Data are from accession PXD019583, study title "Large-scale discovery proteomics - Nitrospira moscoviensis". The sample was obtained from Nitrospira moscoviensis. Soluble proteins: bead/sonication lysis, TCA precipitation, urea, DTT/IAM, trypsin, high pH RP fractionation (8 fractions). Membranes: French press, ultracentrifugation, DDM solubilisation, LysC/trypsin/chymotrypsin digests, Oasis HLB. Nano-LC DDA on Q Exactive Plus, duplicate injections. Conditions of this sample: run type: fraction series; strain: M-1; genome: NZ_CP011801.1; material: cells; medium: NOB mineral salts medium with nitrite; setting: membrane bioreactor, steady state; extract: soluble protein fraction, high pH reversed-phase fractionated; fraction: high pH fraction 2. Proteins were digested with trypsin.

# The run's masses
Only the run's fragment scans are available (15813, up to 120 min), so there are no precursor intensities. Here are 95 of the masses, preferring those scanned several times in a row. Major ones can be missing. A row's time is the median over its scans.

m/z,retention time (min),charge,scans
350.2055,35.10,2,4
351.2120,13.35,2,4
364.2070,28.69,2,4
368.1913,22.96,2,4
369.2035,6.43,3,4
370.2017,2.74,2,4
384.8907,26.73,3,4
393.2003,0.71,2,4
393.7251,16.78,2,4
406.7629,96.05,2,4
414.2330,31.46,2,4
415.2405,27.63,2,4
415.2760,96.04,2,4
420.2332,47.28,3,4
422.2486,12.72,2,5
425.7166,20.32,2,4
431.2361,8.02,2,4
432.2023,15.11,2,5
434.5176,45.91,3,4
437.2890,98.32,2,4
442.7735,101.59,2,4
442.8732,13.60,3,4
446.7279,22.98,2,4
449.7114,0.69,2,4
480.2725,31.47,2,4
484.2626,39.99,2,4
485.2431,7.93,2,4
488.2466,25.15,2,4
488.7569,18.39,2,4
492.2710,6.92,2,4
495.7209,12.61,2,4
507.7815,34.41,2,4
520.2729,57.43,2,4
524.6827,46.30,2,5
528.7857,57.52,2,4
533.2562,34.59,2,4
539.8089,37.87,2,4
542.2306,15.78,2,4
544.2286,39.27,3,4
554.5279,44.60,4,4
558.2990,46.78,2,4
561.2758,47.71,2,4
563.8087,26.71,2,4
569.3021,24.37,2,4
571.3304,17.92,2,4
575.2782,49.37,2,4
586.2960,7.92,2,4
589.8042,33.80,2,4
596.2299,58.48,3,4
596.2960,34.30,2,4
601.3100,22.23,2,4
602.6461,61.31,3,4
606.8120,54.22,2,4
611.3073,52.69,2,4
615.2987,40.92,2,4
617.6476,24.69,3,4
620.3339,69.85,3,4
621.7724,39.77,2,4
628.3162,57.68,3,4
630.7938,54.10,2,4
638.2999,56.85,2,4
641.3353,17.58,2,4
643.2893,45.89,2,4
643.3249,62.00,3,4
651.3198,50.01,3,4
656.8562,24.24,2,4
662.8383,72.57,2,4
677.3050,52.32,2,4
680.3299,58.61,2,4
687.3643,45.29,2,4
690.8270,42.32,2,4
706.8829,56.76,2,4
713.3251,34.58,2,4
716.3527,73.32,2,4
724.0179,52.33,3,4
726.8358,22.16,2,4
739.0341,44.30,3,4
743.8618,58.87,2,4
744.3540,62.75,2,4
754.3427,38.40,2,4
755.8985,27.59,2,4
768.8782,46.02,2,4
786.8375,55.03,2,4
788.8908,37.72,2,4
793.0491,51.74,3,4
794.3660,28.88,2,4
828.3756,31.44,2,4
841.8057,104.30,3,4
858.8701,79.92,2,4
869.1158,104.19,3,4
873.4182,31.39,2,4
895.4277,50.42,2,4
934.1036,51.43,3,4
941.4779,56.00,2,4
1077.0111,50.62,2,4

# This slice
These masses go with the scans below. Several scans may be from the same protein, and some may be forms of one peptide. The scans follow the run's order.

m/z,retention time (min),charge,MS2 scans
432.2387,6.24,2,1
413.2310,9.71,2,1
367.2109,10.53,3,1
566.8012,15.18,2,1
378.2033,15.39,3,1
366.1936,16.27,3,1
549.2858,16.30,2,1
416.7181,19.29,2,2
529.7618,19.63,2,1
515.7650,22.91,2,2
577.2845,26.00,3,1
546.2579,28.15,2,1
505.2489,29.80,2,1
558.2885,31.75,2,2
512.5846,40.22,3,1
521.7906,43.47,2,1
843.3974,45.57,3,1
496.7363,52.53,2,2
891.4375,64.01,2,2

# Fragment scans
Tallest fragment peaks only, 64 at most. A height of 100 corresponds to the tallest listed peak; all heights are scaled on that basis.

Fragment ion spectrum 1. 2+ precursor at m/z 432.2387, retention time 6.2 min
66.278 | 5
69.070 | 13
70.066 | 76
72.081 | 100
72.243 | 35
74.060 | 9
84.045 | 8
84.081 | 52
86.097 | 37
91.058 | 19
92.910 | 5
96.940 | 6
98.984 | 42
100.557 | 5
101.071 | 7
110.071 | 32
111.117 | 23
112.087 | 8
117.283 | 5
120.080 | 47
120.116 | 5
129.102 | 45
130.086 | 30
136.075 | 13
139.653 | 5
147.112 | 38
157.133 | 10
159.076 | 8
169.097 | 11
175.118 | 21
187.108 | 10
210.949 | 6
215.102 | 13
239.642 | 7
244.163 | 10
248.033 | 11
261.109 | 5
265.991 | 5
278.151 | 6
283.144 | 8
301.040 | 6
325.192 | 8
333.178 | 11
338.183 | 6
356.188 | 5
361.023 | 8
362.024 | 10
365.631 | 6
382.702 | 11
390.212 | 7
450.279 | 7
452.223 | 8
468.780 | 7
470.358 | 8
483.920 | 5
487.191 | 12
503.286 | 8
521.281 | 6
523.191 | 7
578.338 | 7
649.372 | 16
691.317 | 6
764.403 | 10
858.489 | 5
ID: VDAQFRK
P(correct): 99%
Alternative assignments: nothing close
Protein: Ribosome hibernation promoting factor (NITMOv2_1239, A0A0K2GAN6)
Annotation: 147.11 [y1] | 450.28 [y3] | 578.34 [y4] | 649.37 [y5] | 325.19 [y5++] | 764.40 [y6] | 382.70 [y6++] | 215.10 [b2] | 129.10 [y1-H2O] | 130.09 [y1-NH3] | 187.11 [a2] | 72.08 [imm. V] | 84.05 [imm. Q-NH3] | 84.08 [imm. K-NH3] | 101.07 [imm. Q] | 112.09 [imm. R-NH3] | 120.08 [imm. F]

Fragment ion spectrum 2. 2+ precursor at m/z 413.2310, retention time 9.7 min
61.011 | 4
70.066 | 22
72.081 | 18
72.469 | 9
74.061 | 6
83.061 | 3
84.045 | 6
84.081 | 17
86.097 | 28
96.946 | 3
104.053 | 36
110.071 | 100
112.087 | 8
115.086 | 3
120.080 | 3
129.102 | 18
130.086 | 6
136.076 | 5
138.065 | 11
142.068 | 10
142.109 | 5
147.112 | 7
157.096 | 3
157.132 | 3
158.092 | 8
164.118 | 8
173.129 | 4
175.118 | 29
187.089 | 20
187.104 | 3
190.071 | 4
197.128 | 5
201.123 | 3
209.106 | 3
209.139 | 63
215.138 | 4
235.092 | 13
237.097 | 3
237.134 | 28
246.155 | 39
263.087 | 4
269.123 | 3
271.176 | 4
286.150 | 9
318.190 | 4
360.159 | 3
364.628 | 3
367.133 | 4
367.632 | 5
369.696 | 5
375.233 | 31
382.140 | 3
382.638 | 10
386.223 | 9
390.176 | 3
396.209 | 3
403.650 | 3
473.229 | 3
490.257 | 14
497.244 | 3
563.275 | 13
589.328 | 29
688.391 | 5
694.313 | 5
ID: HVVN(+0.98)SLR
P(correct): 99%
Alternative assignments: nothing close
Protein: 4-hydroxy-3-methylbut-2-enyl diphosphate reductase (ispH, A0A0K2G964)
Annotation: 175.12 [y1] | 375.23 [y3] | 490.26 [y4] | 589.33 [y5] | 688.39 [y6] | 237.13 [b2] | 158.09 [y1-NH3] | 271.18 [y2-NH3] | 473.23 [y4-NH3] | 318.19 [b3-H2O] | 209.14 [a2] | 173.13 [int SL-CO] | 201.12 [int SL] | 72.08 [imm. V] | 86.10 [imm. L/I] | 110.07 [imm. H] | 112.09 [imm. R-NH3]

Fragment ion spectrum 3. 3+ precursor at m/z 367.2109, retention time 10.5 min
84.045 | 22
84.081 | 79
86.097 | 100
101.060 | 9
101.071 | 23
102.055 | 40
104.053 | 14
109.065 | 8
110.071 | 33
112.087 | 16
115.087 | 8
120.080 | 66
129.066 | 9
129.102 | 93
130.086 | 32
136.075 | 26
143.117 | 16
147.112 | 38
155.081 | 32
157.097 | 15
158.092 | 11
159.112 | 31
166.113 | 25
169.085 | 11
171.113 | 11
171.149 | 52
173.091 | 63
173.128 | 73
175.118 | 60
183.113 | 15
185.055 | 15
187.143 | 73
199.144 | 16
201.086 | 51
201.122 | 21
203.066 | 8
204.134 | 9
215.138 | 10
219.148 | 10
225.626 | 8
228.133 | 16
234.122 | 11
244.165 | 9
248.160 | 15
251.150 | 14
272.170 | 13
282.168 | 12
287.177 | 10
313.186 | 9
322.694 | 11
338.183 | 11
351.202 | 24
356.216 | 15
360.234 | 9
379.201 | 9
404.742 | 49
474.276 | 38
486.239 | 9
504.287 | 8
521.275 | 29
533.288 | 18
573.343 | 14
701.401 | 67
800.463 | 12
ID: AEVVGAVNGKR
P(correct): 99%
Alternative assignments: nothing close
Protein: Ribosome hibernation promoting factor (NITMOv2_1239, A0A0K2GAN6)
Annotation: 175.12 [y1] | 360.23 [y3] | 474.28 [y4] | 573.34 [y5] | 287.18 [y5++] | 322.69 [y6++] | 701.40 [y7] | 351.20 [y7++] | 800.46 [y8] | 201.09 [b2] | 158.09 [y1-NH3] | 173.09 [a2] | 228.13 [int VGA] | 84.05 [imm. E-H2O] | 84.08 [imm. K-NH3] | 102.06 [imm. E] | 112.09 [imm. R-NH3]

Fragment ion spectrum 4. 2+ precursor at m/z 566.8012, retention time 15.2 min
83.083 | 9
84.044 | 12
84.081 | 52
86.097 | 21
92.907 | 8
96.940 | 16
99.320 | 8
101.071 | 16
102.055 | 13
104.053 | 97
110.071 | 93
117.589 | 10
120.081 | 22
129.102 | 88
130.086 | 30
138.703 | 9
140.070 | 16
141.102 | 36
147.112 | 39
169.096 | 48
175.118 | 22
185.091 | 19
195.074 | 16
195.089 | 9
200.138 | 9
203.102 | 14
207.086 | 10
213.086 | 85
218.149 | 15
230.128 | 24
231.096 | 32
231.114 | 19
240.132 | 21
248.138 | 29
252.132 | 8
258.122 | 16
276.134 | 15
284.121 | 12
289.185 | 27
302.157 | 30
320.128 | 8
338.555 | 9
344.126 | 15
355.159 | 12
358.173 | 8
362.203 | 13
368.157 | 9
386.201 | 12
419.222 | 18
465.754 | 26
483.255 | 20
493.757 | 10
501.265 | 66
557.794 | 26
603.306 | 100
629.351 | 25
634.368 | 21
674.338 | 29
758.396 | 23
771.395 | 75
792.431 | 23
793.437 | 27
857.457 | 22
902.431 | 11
ID: QFVEKPDAAK
P(correct): 99%
Alternative assignments: nothing close
Protein: mannose-1-phosphate guanylyltransferase (cpsB, A0A0K2GG84)
Annotation: 147.11 [y1] | 218.15 [y2] | 289.19 [y3] | 501.27 [y5] | 629.35 [y6] | 758.40 [y7] | 857.46 [y8] | 276.13 [b2] | 493.76 [b9++] | 129.10 [y1-H2O] | 130.09 [y1-NH3] | 200.14 [y2-H2O] | 386.20 [y4-H2O] | 483.26 [y5-H2O] | 258.12 [b2-H2O] | 358.17 [b3-NH3] | 101.07 [a1] | 248.14 [a2] | 557.79 [prec-H2O++] | 284.12 [int PDA] | 355.16 [int PDAA] | 84.04 [imm. E-H2O] | 84.08 [imm. K-NH3] | 102.06 [imm. E] | 120.08 [imm. F]
Probable second peptide in the scan: ETMPAPSGSGAK/2 at m/z 566.76, with 231.10 [b2] | 362.20 [y4] | 419.22 [y5] | 603.31 [y7] | 674.34 [y8] | 771.40 [y9] | 902.43 [y10]

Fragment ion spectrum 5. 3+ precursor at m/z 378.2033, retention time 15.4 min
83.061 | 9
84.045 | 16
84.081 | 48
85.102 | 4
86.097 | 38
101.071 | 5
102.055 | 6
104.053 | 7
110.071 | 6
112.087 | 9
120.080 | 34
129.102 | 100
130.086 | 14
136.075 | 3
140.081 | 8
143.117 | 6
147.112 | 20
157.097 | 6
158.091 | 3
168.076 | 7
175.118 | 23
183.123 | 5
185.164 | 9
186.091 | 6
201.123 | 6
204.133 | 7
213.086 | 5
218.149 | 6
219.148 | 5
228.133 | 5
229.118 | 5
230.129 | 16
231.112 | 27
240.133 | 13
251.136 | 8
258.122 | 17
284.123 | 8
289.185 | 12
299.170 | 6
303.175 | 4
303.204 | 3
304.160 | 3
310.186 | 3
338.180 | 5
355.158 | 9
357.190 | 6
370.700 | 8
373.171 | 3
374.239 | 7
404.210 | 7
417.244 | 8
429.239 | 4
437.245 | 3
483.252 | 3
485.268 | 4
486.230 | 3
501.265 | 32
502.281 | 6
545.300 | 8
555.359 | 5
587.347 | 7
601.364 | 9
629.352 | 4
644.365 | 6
The same neutral mass as scan 4, at another charge and at about the same time. Recurring here: that scan's y1, y2, y3, y5 and y6.
ID: QFVEKPDAAK
P(correct): 99%
Alternative assignments: nothing close
Protein: mannose-1-phosphate guanylyltransferase (cpsB, A0A0K2GG84)
Annotation: 147.11 [y1] | 218.15 [y2] | 289.19 [y3] | 404.21 [y4] | 501.27 [y5] | 251.14 [y5++] | 629.35 [y6] | 429.24 [y8++] | 129.10 [y1-H2O] | 130.09 [y1-NH3] | 201.12 [y2-NH3] | 483.25 [y5-H2O] | 370.70 [y7-H2O++] | 258.12 [b2-H2O] | 357.19 [b3-H2O] | 486.23 [b4-H2O] | 101.07 [a1] | 284.12 [int PDA] | 355.16 [int PDAA] | 84.05 [imm. E-H2O] | 84.08 [imm. K-NH3] | 102.06 [imm. E] | 120.08 [imm. F]

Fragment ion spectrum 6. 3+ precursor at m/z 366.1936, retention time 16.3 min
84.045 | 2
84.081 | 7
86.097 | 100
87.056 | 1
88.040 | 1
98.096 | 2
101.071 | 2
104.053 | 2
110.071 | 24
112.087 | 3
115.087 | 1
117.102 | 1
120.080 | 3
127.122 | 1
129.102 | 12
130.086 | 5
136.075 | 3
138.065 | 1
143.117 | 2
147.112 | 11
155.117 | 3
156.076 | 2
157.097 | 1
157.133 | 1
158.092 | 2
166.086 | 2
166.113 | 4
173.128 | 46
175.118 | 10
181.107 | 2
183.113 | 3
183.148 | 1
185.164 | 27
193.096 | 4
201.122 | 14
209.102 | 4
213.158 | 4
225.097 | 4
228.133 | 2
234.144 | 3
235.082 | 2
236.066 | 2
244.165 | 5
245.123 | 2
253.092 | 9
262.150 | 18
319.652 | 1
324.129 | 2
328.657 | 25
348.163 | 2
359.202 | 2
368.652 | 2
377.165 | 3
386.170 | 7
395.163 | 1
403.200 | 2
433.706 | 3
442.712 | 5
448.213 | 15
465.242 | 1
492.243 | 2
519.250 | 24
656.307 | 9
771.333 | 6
ID: IVLDHAGESR
P(correct): 99%
Alternative assignments: nothing close
Protein: Multidrug efflux system protein (NITMOv2_0022, A0A0K2G680)
Annotation: 175.12 [y1] | 262.15 [y2] | 448.21 [y4] | 519.25 [y5] | 656.31 [y6] | 328.66 [y6++] | 771.33 [y7] | 386.17 [y7++] | 442.71 [y8++] | 492.24 [y9++] | 213.16 [b2] | 158.09 [y1-NH3] | 245.12 [y2-NH3] | 319.65 [y6-H2O++] | 377.17 [y7-H2O++] | 433.71 [y8-H2O++] | 185.16 [a2] | 181.11 [int HA-CO] | 209.10 [int HA] | 225.10 [int DH-CO] | 253.09 [int DH] | 324.13 [int DHA] | 395.16 [int HAGE] | 465.24 [int VLDH] | 84.05 [imm. E-H2O] | 86.10 [imm. L/I] | 88.04 [imm. D] | 110.07 [imm. H] | 112.09 [imm. R-NH3]

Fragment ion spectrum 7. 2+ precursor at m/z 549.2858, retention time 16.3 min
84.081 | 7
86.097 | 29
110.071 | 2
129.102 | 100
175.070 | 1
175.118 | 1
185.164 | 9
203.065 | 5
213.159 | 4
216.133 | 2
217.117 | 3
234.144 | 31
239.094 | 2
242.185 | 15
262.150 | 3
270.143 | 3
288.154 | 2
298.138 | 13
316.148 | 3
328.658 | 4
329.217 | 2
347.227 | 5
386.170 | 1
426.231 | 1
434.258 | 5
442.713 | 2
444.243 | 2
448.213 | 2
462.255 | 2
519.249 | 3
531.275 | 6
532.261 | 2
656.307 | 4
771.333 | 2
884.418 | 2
ID: IVLDHAGESR picked at isotope +1
P(correct): 90%
Alternative assignments: nothing close
Protein: Multidrug efflux system protein (NITMOv2_0022, A0A0K2G680)
Annotation: 175.12 [y1] | 262.15 [y2] | 448.21 [y4] | 519.25 [y5] | 656.31 [y6] | 328.66 [y6++] | 771.33 [y7] | 386.17 [y7++] | 884.42 [y8] | 442.71 [y8++] | 213.16 [b2] | 185.16 [a2] | 86.10 [imm. L/I] | 110.07 [imm. H]

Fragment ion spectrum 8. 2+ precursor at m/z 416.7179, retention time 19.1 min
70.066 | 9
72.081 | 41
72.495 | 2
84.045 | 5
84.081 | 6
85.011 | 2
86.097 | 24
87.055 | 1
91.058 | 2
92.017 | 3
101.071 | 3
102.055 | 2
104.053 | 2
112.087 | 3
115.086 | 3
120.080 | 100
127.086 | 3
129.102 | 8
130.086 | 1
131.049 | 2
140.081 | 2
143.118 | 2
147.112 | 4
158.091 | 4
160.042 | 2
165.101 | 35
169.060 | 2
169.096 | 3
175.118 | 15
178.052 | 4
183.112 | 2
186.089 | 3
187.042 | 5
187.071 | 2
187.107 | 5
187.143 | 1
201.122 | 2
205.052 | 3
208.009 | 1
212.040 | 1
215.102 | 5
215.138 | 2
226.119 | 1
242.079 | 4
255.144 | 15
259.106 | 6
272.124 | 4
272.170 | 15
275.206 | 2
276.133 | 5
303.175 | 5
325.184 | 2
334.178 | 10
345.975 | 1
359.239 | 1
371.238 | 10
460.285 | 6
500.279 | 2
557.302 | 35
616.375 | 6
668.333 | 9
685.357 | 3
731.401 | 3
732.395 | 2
ID: FQGEVPR
P(correct): 99%
Alternative assignments: nothing close
Protein: Endonuclease III (nth, A0A0K2GC23)
Annotation: 175.12 [y1] | 272.17 [y2] | 371.24 [y3] | 500.28 [y4] | 557.30 [y5] | 685.36 [y6] | 276.13 [b2] | 158.09 [y1-NH3] | 255.14 [y2-NH3] | 668.33 [y6-NH3] | 334.18 [y6-H2O++] | 259.11 [b2-NH3] | 169.06 [int GE-H2O] | 187.07 [int GE] | 70.07 [imm. P] | 72.08 [imm. V] | 84.05 [imm. E-H2O] | 101.07 [imm. Q] | 102.06 [imm. E] | 112.09 [imm. R-NH3] | 120.08 [imm. F]
Probable second peptide in the scan: VDGVITAR/2 at m/z 415.74, with 215.10 [b2] | 272.12 [b3] | 460.29 [y4] | 616.38 [y6] | 731.40 [y7]

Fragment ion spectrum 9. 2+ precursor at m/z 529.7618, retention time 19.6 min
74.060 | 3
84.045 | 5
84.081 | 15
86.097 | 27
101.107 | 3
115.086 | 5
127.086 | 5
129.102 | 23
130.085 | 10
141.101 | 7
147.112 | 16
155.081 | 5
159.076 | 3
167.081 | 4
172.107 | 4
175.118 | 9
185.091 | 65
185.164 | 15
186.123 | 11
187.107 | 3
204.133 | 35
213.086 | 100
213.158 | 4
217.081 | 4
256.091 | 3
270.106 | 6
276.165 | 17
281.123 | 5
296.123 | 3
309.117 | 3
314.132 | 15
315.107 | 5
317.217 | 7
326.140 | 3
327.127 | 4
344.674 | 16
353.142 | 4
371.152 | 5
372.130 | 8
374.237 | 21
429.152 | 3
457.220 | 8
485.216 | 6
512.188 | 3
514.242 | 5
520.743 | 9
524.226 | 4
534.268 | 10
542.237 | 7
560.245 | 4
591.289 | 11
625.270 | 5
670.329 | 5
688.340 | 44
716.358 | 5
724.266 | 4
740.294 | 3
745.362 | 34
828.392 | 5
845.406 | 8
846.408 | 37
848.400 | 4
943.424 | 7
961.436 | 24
ID: QGGPGSALDTR
P(correct): 50%
Alternative assignments: something unlisted (prob. 50%)
Protein: Lipoprotein (NITMOv2_0403, A0A0K2G7I6), if the peptide is right
Annotation: 175.12 [y1] | 276.17 [y2] | 457.22 [y10-NH3++] | 74.06 [imm. T] | 84.05 [imm. Q-NH3] | 86.10 [imm. L/I]

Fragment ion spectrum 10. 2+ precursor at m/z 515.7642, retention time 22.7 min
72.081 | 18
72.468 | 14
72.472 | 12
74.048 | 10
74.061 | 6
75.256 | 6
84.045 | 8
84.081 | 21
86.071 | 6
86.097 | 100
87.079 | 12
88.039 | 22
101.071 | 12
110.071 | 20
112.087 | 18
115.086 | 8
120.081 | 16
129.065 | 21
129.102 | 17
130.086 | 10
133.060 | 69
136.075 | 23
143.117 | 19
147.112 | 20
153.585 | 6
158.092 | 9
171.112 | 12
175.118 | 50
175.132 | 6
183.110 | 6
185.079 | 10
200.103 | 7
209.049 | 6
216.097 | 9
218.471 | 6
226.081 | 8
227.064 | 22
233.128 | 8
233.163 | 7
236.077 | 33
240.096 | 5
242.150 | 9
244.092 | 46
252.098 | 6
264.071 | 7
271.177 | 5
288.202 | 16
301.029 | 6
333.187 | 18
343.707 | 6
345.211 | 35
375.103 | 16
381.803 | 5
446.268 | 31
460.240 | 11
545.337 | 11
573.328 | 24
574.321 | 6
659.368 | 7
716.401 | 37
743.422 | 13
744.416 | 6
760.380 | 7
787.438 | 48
ID: DQAGNVITGR
P(correct): 99%
Alternative assignments: nothing close
Protein: mannose-1-phosphate guanylyltransferase (cpsB, A0A0K2GG84)
Annotation: 175.12 [y1] | 333.19 [y3] | 446.27 [y4] | 545.34 [y5] | 716.40 [y7] | 787.44 [y8] | 244.09 [b2] | 158.09 [y1-NH3] | 226.08 [b2-H2O] | 227.06 [b2-NH3] | 88.04 [a1] | 216.10 [a2] | 129.07 [int AG] | 200.10 [int QA] | 72.08 [imm. V] | 74.06 [imm. T] | 84.05 [imm. Q-NH3] | 86.10 [imm. L/I] | 101.07 [imm. Q] | 112.09 [imm. R-NH3]

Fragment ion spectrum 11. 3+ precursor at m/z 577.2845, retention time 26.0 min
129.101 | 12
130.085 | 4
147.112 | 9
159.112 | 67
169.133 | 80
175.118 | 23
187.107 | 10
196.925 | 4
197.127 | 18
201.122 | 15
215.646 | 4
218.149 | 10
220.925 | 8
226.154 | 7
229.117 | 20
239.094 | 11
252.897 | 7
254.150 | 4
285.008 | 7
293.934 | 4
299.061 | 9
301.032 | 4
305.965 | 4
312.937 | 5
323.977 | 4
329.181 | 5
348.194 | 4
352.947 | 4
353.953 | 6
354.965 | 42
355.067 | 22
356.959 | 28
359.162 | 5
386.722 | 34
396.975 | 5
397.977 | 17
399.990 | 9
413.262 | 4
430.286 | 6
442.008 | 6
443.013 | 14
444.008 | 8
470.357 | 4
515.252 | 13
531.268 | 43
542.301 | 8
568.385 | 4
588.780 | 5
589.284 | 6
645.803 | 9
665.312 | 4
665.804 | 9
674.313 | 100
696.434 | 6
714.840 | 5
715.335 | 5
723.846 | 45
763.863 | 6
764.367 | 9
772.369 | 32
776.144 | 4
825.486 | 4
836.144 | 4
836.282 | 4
ID: SVPVGNDSSDNVEVRR
P(correct): 99%
Alternative assignments: nothing close
Protein: Serine--tRNA ligase (serS, A0A0K2GAW0)
Annotation: 175.12 [y1] | 430.29 [y3] | 215.65 [y3++] | 386.72 [y6++] | 531.27 [y9++] | 588.78 [y10++] | 645.80 [y11++] | 674.31 [y12++] | 723.85 [y13++] | 772.37 [y14++] | 515.25 [y14+++] | 187.11 [b2] | 413.26 [y3-NH3] | 542.30 [y4-NH3] | 665.31 [y12-H2O++] | 665.80 [y12-NH3++] | 714.84 [y13-H2O++] | 715.34 [y13-NH3++] | 763.86 [y14-NH3++] | 159.11 [a2] | 169.13 [int VP-CO] | 197.13 [int VP] | 201.12 [int VE-CO] | 229.12 [int VE] | 254.15 [int PVG] | 589.28 [y10++ 13C] | 764.37 [y14-NH3++ 13C]

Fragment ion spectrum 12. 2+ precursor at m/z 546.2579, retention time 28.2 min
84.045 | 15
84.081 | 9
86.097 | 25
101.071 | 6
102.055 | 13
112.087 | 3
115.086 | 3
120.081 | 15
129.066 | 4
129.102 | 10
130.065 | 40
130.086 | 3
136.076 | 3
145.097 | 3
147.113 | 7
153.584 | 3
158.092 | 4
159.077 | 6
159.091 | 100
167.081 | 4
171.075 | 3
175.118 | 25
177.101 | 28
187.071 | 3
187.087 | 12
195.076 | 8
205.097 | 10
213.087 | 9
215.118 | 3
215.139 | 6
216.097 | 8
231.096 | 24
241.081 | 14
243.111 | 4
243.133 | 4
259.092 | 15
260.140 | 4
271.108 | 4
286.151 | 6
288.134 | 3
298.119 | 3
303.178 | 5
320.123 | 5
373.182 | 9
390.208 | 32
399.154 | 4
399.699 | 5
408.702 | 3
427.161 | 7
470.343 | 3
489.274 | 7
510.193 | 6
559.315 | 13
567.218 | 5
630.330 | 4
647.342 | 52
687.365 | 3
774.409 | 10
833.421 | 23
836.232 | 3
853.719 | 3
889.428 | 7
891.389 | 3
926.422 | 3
ID: EEWTGVSQR
P(correct): 99%
Alternative assignments: nothing close
Protein: Endonuclease III (nth, A0A0K2GC23)
Annotation: 175.12 [y1] | 303.18 [y2] | 390.21 [y3] | 489.27 [y4] | 647.34 [y6] | 833.42 [y7] | 259.09 [b2] | 158.09 [y1-NH3] | 286.15 [y2-NH3] | 373.18 [y3-NH3] | 408.70 [y7-NH3++] | 241.08 [b2-H2O] | 427.16 [b3-H2O] | 102.06 [a1] | 231.10 [a2] | 159.08 [int TG] | 216.10 [int SQ] | 260.14 [int WT-CO] | 288.13 [int WT] | 84.05 [imm. E-H2O] | 101.07 [imm. Q] | 112.09 [imm. R-NH3] | 159.09 [imm. W]

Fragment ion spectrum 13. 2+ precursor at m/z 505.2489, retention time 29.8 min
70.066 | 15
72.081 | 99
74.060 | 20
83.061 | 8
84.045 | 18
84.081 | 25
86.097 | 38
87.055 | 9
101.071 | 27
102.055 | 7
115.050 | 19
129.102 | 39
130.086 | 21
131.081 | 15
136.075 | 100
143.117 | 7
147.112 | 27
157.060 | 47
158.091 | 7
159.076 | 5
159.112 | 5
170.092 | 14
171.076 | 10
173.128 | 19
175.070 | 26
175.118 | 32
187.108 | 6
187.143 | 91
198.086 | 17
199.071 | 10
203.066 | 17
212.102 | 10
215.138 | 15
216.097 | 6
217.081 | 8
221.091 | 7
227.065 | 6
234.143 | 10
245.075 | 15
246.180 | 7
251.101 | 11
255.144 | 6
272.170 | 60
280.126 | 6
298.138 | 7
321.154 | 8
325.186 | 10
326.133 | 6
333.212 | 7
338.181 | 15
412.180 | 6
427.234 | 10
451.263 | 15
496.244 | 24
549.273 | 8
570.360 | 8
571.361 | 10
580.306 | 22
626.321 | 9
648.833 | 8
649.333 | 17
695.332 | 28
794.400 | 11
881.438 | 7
ID: QSVDEIYR
P(correct): 99%
Alternative assignments: nothing close
Protein: mannose-1-phosphate guanylyltransferase (cpsB, A0A0K2GG84)
Annotation: 175.12 [y1] | 338.18 [y2] | 451.26 [y3] | 580.31 [y4] | 695.33 [y5] | 794.40 [y6] | 881.44 [y7] | 216.10 [b2] | 158.09 [y1-NH3] | 321.15 [y2-NH3] | 198.09 [b2-H2O] | 199.07 [b2-NH3] | 298.14 [b3-NH3] | 412.18 [b4-H2O] | 101.07 [a1] | 496.24 [prec-H2O++] | 72.08 [imm. V] | 84.05 [imm. E-H2O] | 86.10 [imm. L/I] | 102.06 [imm. E] | 136.08 [imm. Y]

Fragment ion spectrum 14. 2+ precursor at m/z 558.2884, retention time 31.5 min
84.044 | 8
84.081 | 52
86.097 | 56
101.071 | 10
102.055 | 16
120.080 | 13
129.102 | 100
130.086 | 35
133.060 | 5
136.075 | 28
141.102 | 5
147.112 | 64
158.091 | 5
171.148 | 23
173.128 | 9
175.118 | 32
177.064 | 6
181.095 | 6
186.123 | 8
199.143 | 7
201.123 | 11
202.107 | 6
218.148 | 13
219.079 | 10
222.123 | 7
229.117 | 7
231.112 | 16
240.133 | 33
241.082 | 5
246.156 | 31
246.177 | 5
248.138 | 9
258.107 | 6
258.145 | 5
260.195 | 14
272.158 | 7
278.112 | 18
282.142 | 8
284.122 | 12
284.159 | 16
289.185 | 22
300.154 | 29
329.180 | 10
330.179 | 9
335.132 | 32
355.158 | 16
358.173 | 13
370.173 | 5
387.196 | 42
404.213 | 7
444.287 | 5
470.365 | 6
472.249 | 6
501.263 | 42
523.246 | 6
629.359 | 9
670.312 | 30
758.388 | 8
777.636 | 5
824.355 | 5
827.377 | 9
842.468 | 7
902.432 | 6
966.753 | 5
Relative to scan 4, this peptide measures about 17.03 Da lighter. Shared peaks include scan 4's y1, y2, y3, y5 and y6.
ID: (-17.03)-QFVEKPDAAK
P(correct): 99%
Alternative assignments: nothing close
Protein: mannose-1-phosphate guanylyltransferase (cpsB, A0A0K2GG84)
Annotation: 147.11 [y1] | 218.15 [y2] | 289.19 [y3] | 404.21 [y4] | 501.26 [y5] | 629.36 [y6] | 358.17 [b3] | 827.38 [b7] | 129.10 [y1-H2O] | 130.09 [y1-NH3] | 201.12 [y2-NH3] | 272.16 [y3-NH3] | 84.04 [a1] | 231.11 [a2] | 330.18 [a3] | 258.11 [int DAA] | 284.12 [int PDA] | 355.16 [int PDAA] | 84.08 [imm. K-NH3] | 101.07 [imm. Q] | 102.06 [imm. E] | 120.08 [imm. F]

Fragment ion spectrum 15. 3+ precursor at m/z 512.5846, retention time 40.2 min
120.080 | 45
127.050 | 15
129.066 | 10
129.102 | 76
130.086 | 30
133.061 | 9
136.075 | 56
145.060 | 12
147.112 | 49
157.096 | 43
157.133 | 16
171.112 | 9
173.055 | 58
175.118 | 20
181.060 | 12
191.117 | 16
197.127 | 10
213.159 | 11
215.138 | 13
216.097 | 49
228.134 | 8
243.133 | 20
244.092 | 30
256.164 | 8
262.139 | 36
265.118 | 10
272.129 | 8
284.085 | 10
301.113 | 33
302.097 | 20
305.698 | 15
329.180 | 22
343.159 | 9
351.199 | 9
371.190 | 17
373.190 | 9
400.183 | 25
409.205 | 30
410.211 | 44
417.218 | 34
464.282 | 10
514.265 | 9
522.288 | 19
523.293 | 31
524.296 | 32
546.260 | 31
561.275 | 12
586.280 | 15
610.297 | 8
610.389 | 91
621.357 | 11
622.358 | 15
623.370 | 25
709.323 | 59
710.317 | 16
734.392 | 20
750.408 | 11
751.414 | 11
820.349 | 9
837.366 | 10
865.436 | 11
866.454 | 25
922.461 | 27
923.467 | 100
ID: SQLEQLQYEQNR
P(correct): 99%
Alternative assignments: nothing close
Protein: Uncharacterized protein (NITMOv2_3166, A0A0K2GF28)
Annotation: 175.12 [y1] | 417.22 [y3] | 546.26 [y4] | 709.32 [y5] | 216.10 [b2] | 329.18 [b3] | 586.28 [b5] | 265.12 [y4-NH3++] | 820.35 [y6-NH3] | 136.08 [imm. Y]

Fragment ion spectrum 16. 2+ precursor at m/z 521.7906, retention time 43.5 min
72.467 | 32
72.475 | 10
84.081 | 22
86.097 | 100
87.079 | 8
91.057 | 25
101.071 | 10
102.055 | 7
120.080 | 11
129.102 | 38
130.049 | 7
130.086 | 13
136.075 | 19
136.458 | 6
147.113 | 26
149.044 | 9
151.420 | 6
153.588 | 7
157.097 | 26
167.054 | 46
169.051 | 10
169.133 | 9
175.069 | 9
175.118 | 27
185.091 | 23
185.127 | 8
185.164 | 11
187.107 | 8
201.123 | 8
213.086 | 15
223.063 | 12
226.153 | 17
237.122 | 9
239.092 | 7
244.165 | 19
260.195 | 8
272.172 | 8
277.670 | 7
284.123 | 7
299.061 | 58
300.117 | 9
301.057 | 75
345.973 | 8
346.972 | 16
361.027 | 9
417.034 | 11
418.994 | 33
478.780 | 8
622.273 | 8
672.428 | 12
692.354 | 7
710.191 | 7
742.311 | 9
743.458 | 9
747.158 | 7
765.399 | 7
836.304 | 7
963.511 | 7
ID: SPDAALEVIK
P(correct): 99%
Alternative assignments: nothing close
Protein: Putative Transcriptional regulator, Crp/Fnr family (NITMOv2_3199, A0A0K2GF65)
Annotation: 147.11 [y1] | 260.20 [y2] | 672.43 [y6] | 743.46 [y7] | 185.09 [b2] | 300.12 [b3] | 129.10 [y1-H2O] | 130.09 [y1-NH3] | 157.10 [a2] | 284.12 [int PDA] | 84.08 [imm. K-NH3] | 86.10 [imm. L/I] | 102.06 [imm. E]

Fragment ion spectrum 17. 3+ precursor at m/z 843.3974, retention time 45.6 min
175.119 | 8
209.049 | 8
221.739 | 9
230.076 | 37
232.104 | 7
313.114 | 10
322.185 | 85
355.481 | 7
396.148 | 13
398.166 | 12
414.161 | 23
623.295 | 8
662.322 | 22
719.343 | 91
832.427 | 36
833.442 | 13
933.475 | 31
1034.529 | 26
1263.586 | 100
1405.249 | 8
ID: unassigned

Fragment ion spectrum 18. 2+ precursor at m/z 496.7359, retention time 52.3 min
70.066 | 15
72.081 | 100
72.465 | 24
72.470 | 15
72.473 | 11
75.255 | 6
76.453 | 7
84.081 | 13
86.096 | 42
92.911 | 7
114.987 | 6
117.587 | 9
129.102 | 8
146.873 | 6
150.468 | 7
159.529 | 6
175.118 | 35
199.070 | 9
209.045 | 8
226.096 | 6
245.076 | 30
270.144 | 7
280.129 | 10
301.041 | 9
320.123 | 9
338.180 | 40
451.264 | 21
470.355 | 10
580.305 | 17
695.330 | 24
Relative to scan 13, the neutral mass is about 17.03 Da lighter. Recurring here: that scan's y1, y2, y3, y4 and y5. Shifted by that mass: scan 13's b2 to 199.07.
ID: (-17.03)-QSVDEIYR
P(correct): 99%
Alternative assignments: nothing close
Protein: mannose-1-phosphate guanylyltransferase (cpsB, A0A0K2GG84)
Annotation: 175.12 [y1] | 338.18 [y2] | 451.26 [y3] | 580.31 [y4] | 695.33 [y5] | 199.07 [b2] | 280.13 [b3-H2O] | 270.14 [a3] | 245.08 [int DE] | 72.08 [imm. V] | 86.10 [imm. L/I]

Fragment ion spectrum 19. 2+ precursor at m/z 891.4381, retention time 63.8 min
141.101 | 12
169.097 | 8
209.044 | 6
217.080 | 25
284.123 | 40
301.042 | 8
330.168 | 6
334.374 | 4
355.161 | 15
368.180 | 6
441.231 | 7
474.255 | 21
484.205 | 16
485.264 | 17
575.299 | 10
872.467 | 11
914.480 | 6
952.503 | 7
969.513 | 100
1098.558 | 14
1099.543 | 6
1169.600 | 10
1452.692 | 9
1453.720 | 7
ID: SELPADAEPPMIEVQR
P(correct): 90%
Alternative assignments: nothing close
Protein: Multidrug efflux system protein (NITMOv2_0022, A0A0K2G680)
Annotation: 872.47 [y7] | 969.51 [y8] | 485.26 [y8++] | 1098.56 [y9] | 1169.60 [y10] | 1452.69 [y13] | 217.08 [b2] | 330.17 [b3] | 952.50 [y8-NH3] | 141.10 [int PA-CO] | 169.10 [int PA] | 284.12 [int PAD] | 355.16 [int PADA] | 484.21 [int PADAE]

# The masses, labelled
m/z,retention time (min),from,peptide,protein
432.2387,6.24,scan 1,VDAQFRK,Ribosome hibernation promoting factor (A0A0K2GAN6)
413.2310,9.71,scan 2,HVVN(+0.98)SLR,ispH
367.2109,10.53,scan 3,AEVVGAVNGKR,Ribosome hibernation promoting factor (A0A0K2GAN6)
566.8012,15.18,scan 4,QFVEKPDAAK,cpsB
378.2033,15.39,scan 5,QFVEKPDAAK,cpsB
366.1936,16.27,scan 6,IVLDHAGESR,Multidrug efflux system protein (A0A0K2G680)
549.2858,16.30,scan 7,IVLDHAGESR picked at isotope +1,Multidrug efflux system protein (A0A0K2G680)
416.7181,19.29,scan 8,FQGEVPR,nth
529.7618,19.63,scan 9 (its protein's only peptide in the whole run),QGGPGSALDTR (only a guess),"Lipoprotein (A0A0K2G7I6), if the peptide is right (rests on one peptide)"
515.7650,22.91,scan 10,DQAGNVITGR,cpsB
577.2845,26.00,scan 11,SVPVGNDSSDNVEVRR,serS
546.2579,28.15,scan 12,EEWTGVSQR,nth
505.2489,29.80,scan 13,QSVDEIYR,cpsB
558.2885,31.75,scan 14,(-17.03)-QFVEKPDAAK,cpsB
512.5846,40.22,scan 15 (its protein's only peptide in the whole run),SQLEQLQYEQNR,Uncharacterized protein (A0A0K2GF28) (rests on one peptide)
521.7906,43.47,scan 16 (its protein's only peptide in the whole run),SPDAALEVIK,"Putative Transcriptional regulator, Crp/Fnr family (A0A0K2GF65) (rests on one peptide)"
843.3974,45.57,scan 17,unknown,-
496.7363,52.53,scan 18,(-17.03)-QSVDEIYR,cpsB
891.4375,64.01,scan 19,SELPADAEPPMIEVQR,Multidrug efflux system protein (A0A0K2G680)

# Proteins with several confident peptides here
- Scans 1 and 3: 2 peptides of Ribosome hibernation promoting factor (NITMOv2_1239, A0A0K2GAN6). These scans cover residues 50-60 and 81-87 of its 186 residues.
- Scans 4, 5, 10, 13, 14 and 18: 3 peptides of mannose-1-phosphate guanylyltransferase (cpsB, A0A0K2GG84). These scans cover residues 226-235, 288-295 and 338-347 of its 525 residues.
- Scans 6, 7 and 19: 2 peptides of Multidrug efflux system protein (NITMOv2_0022, A0A0K2G680). These scans cover residues 118-133 and 828-837 of its 1031 residues.
- Scans 8 and 12: 2 peptides of Endonuclease III (nth, A0A0K2GC23). These scans cover residues 110-116 and 180-188 of its 221 residues.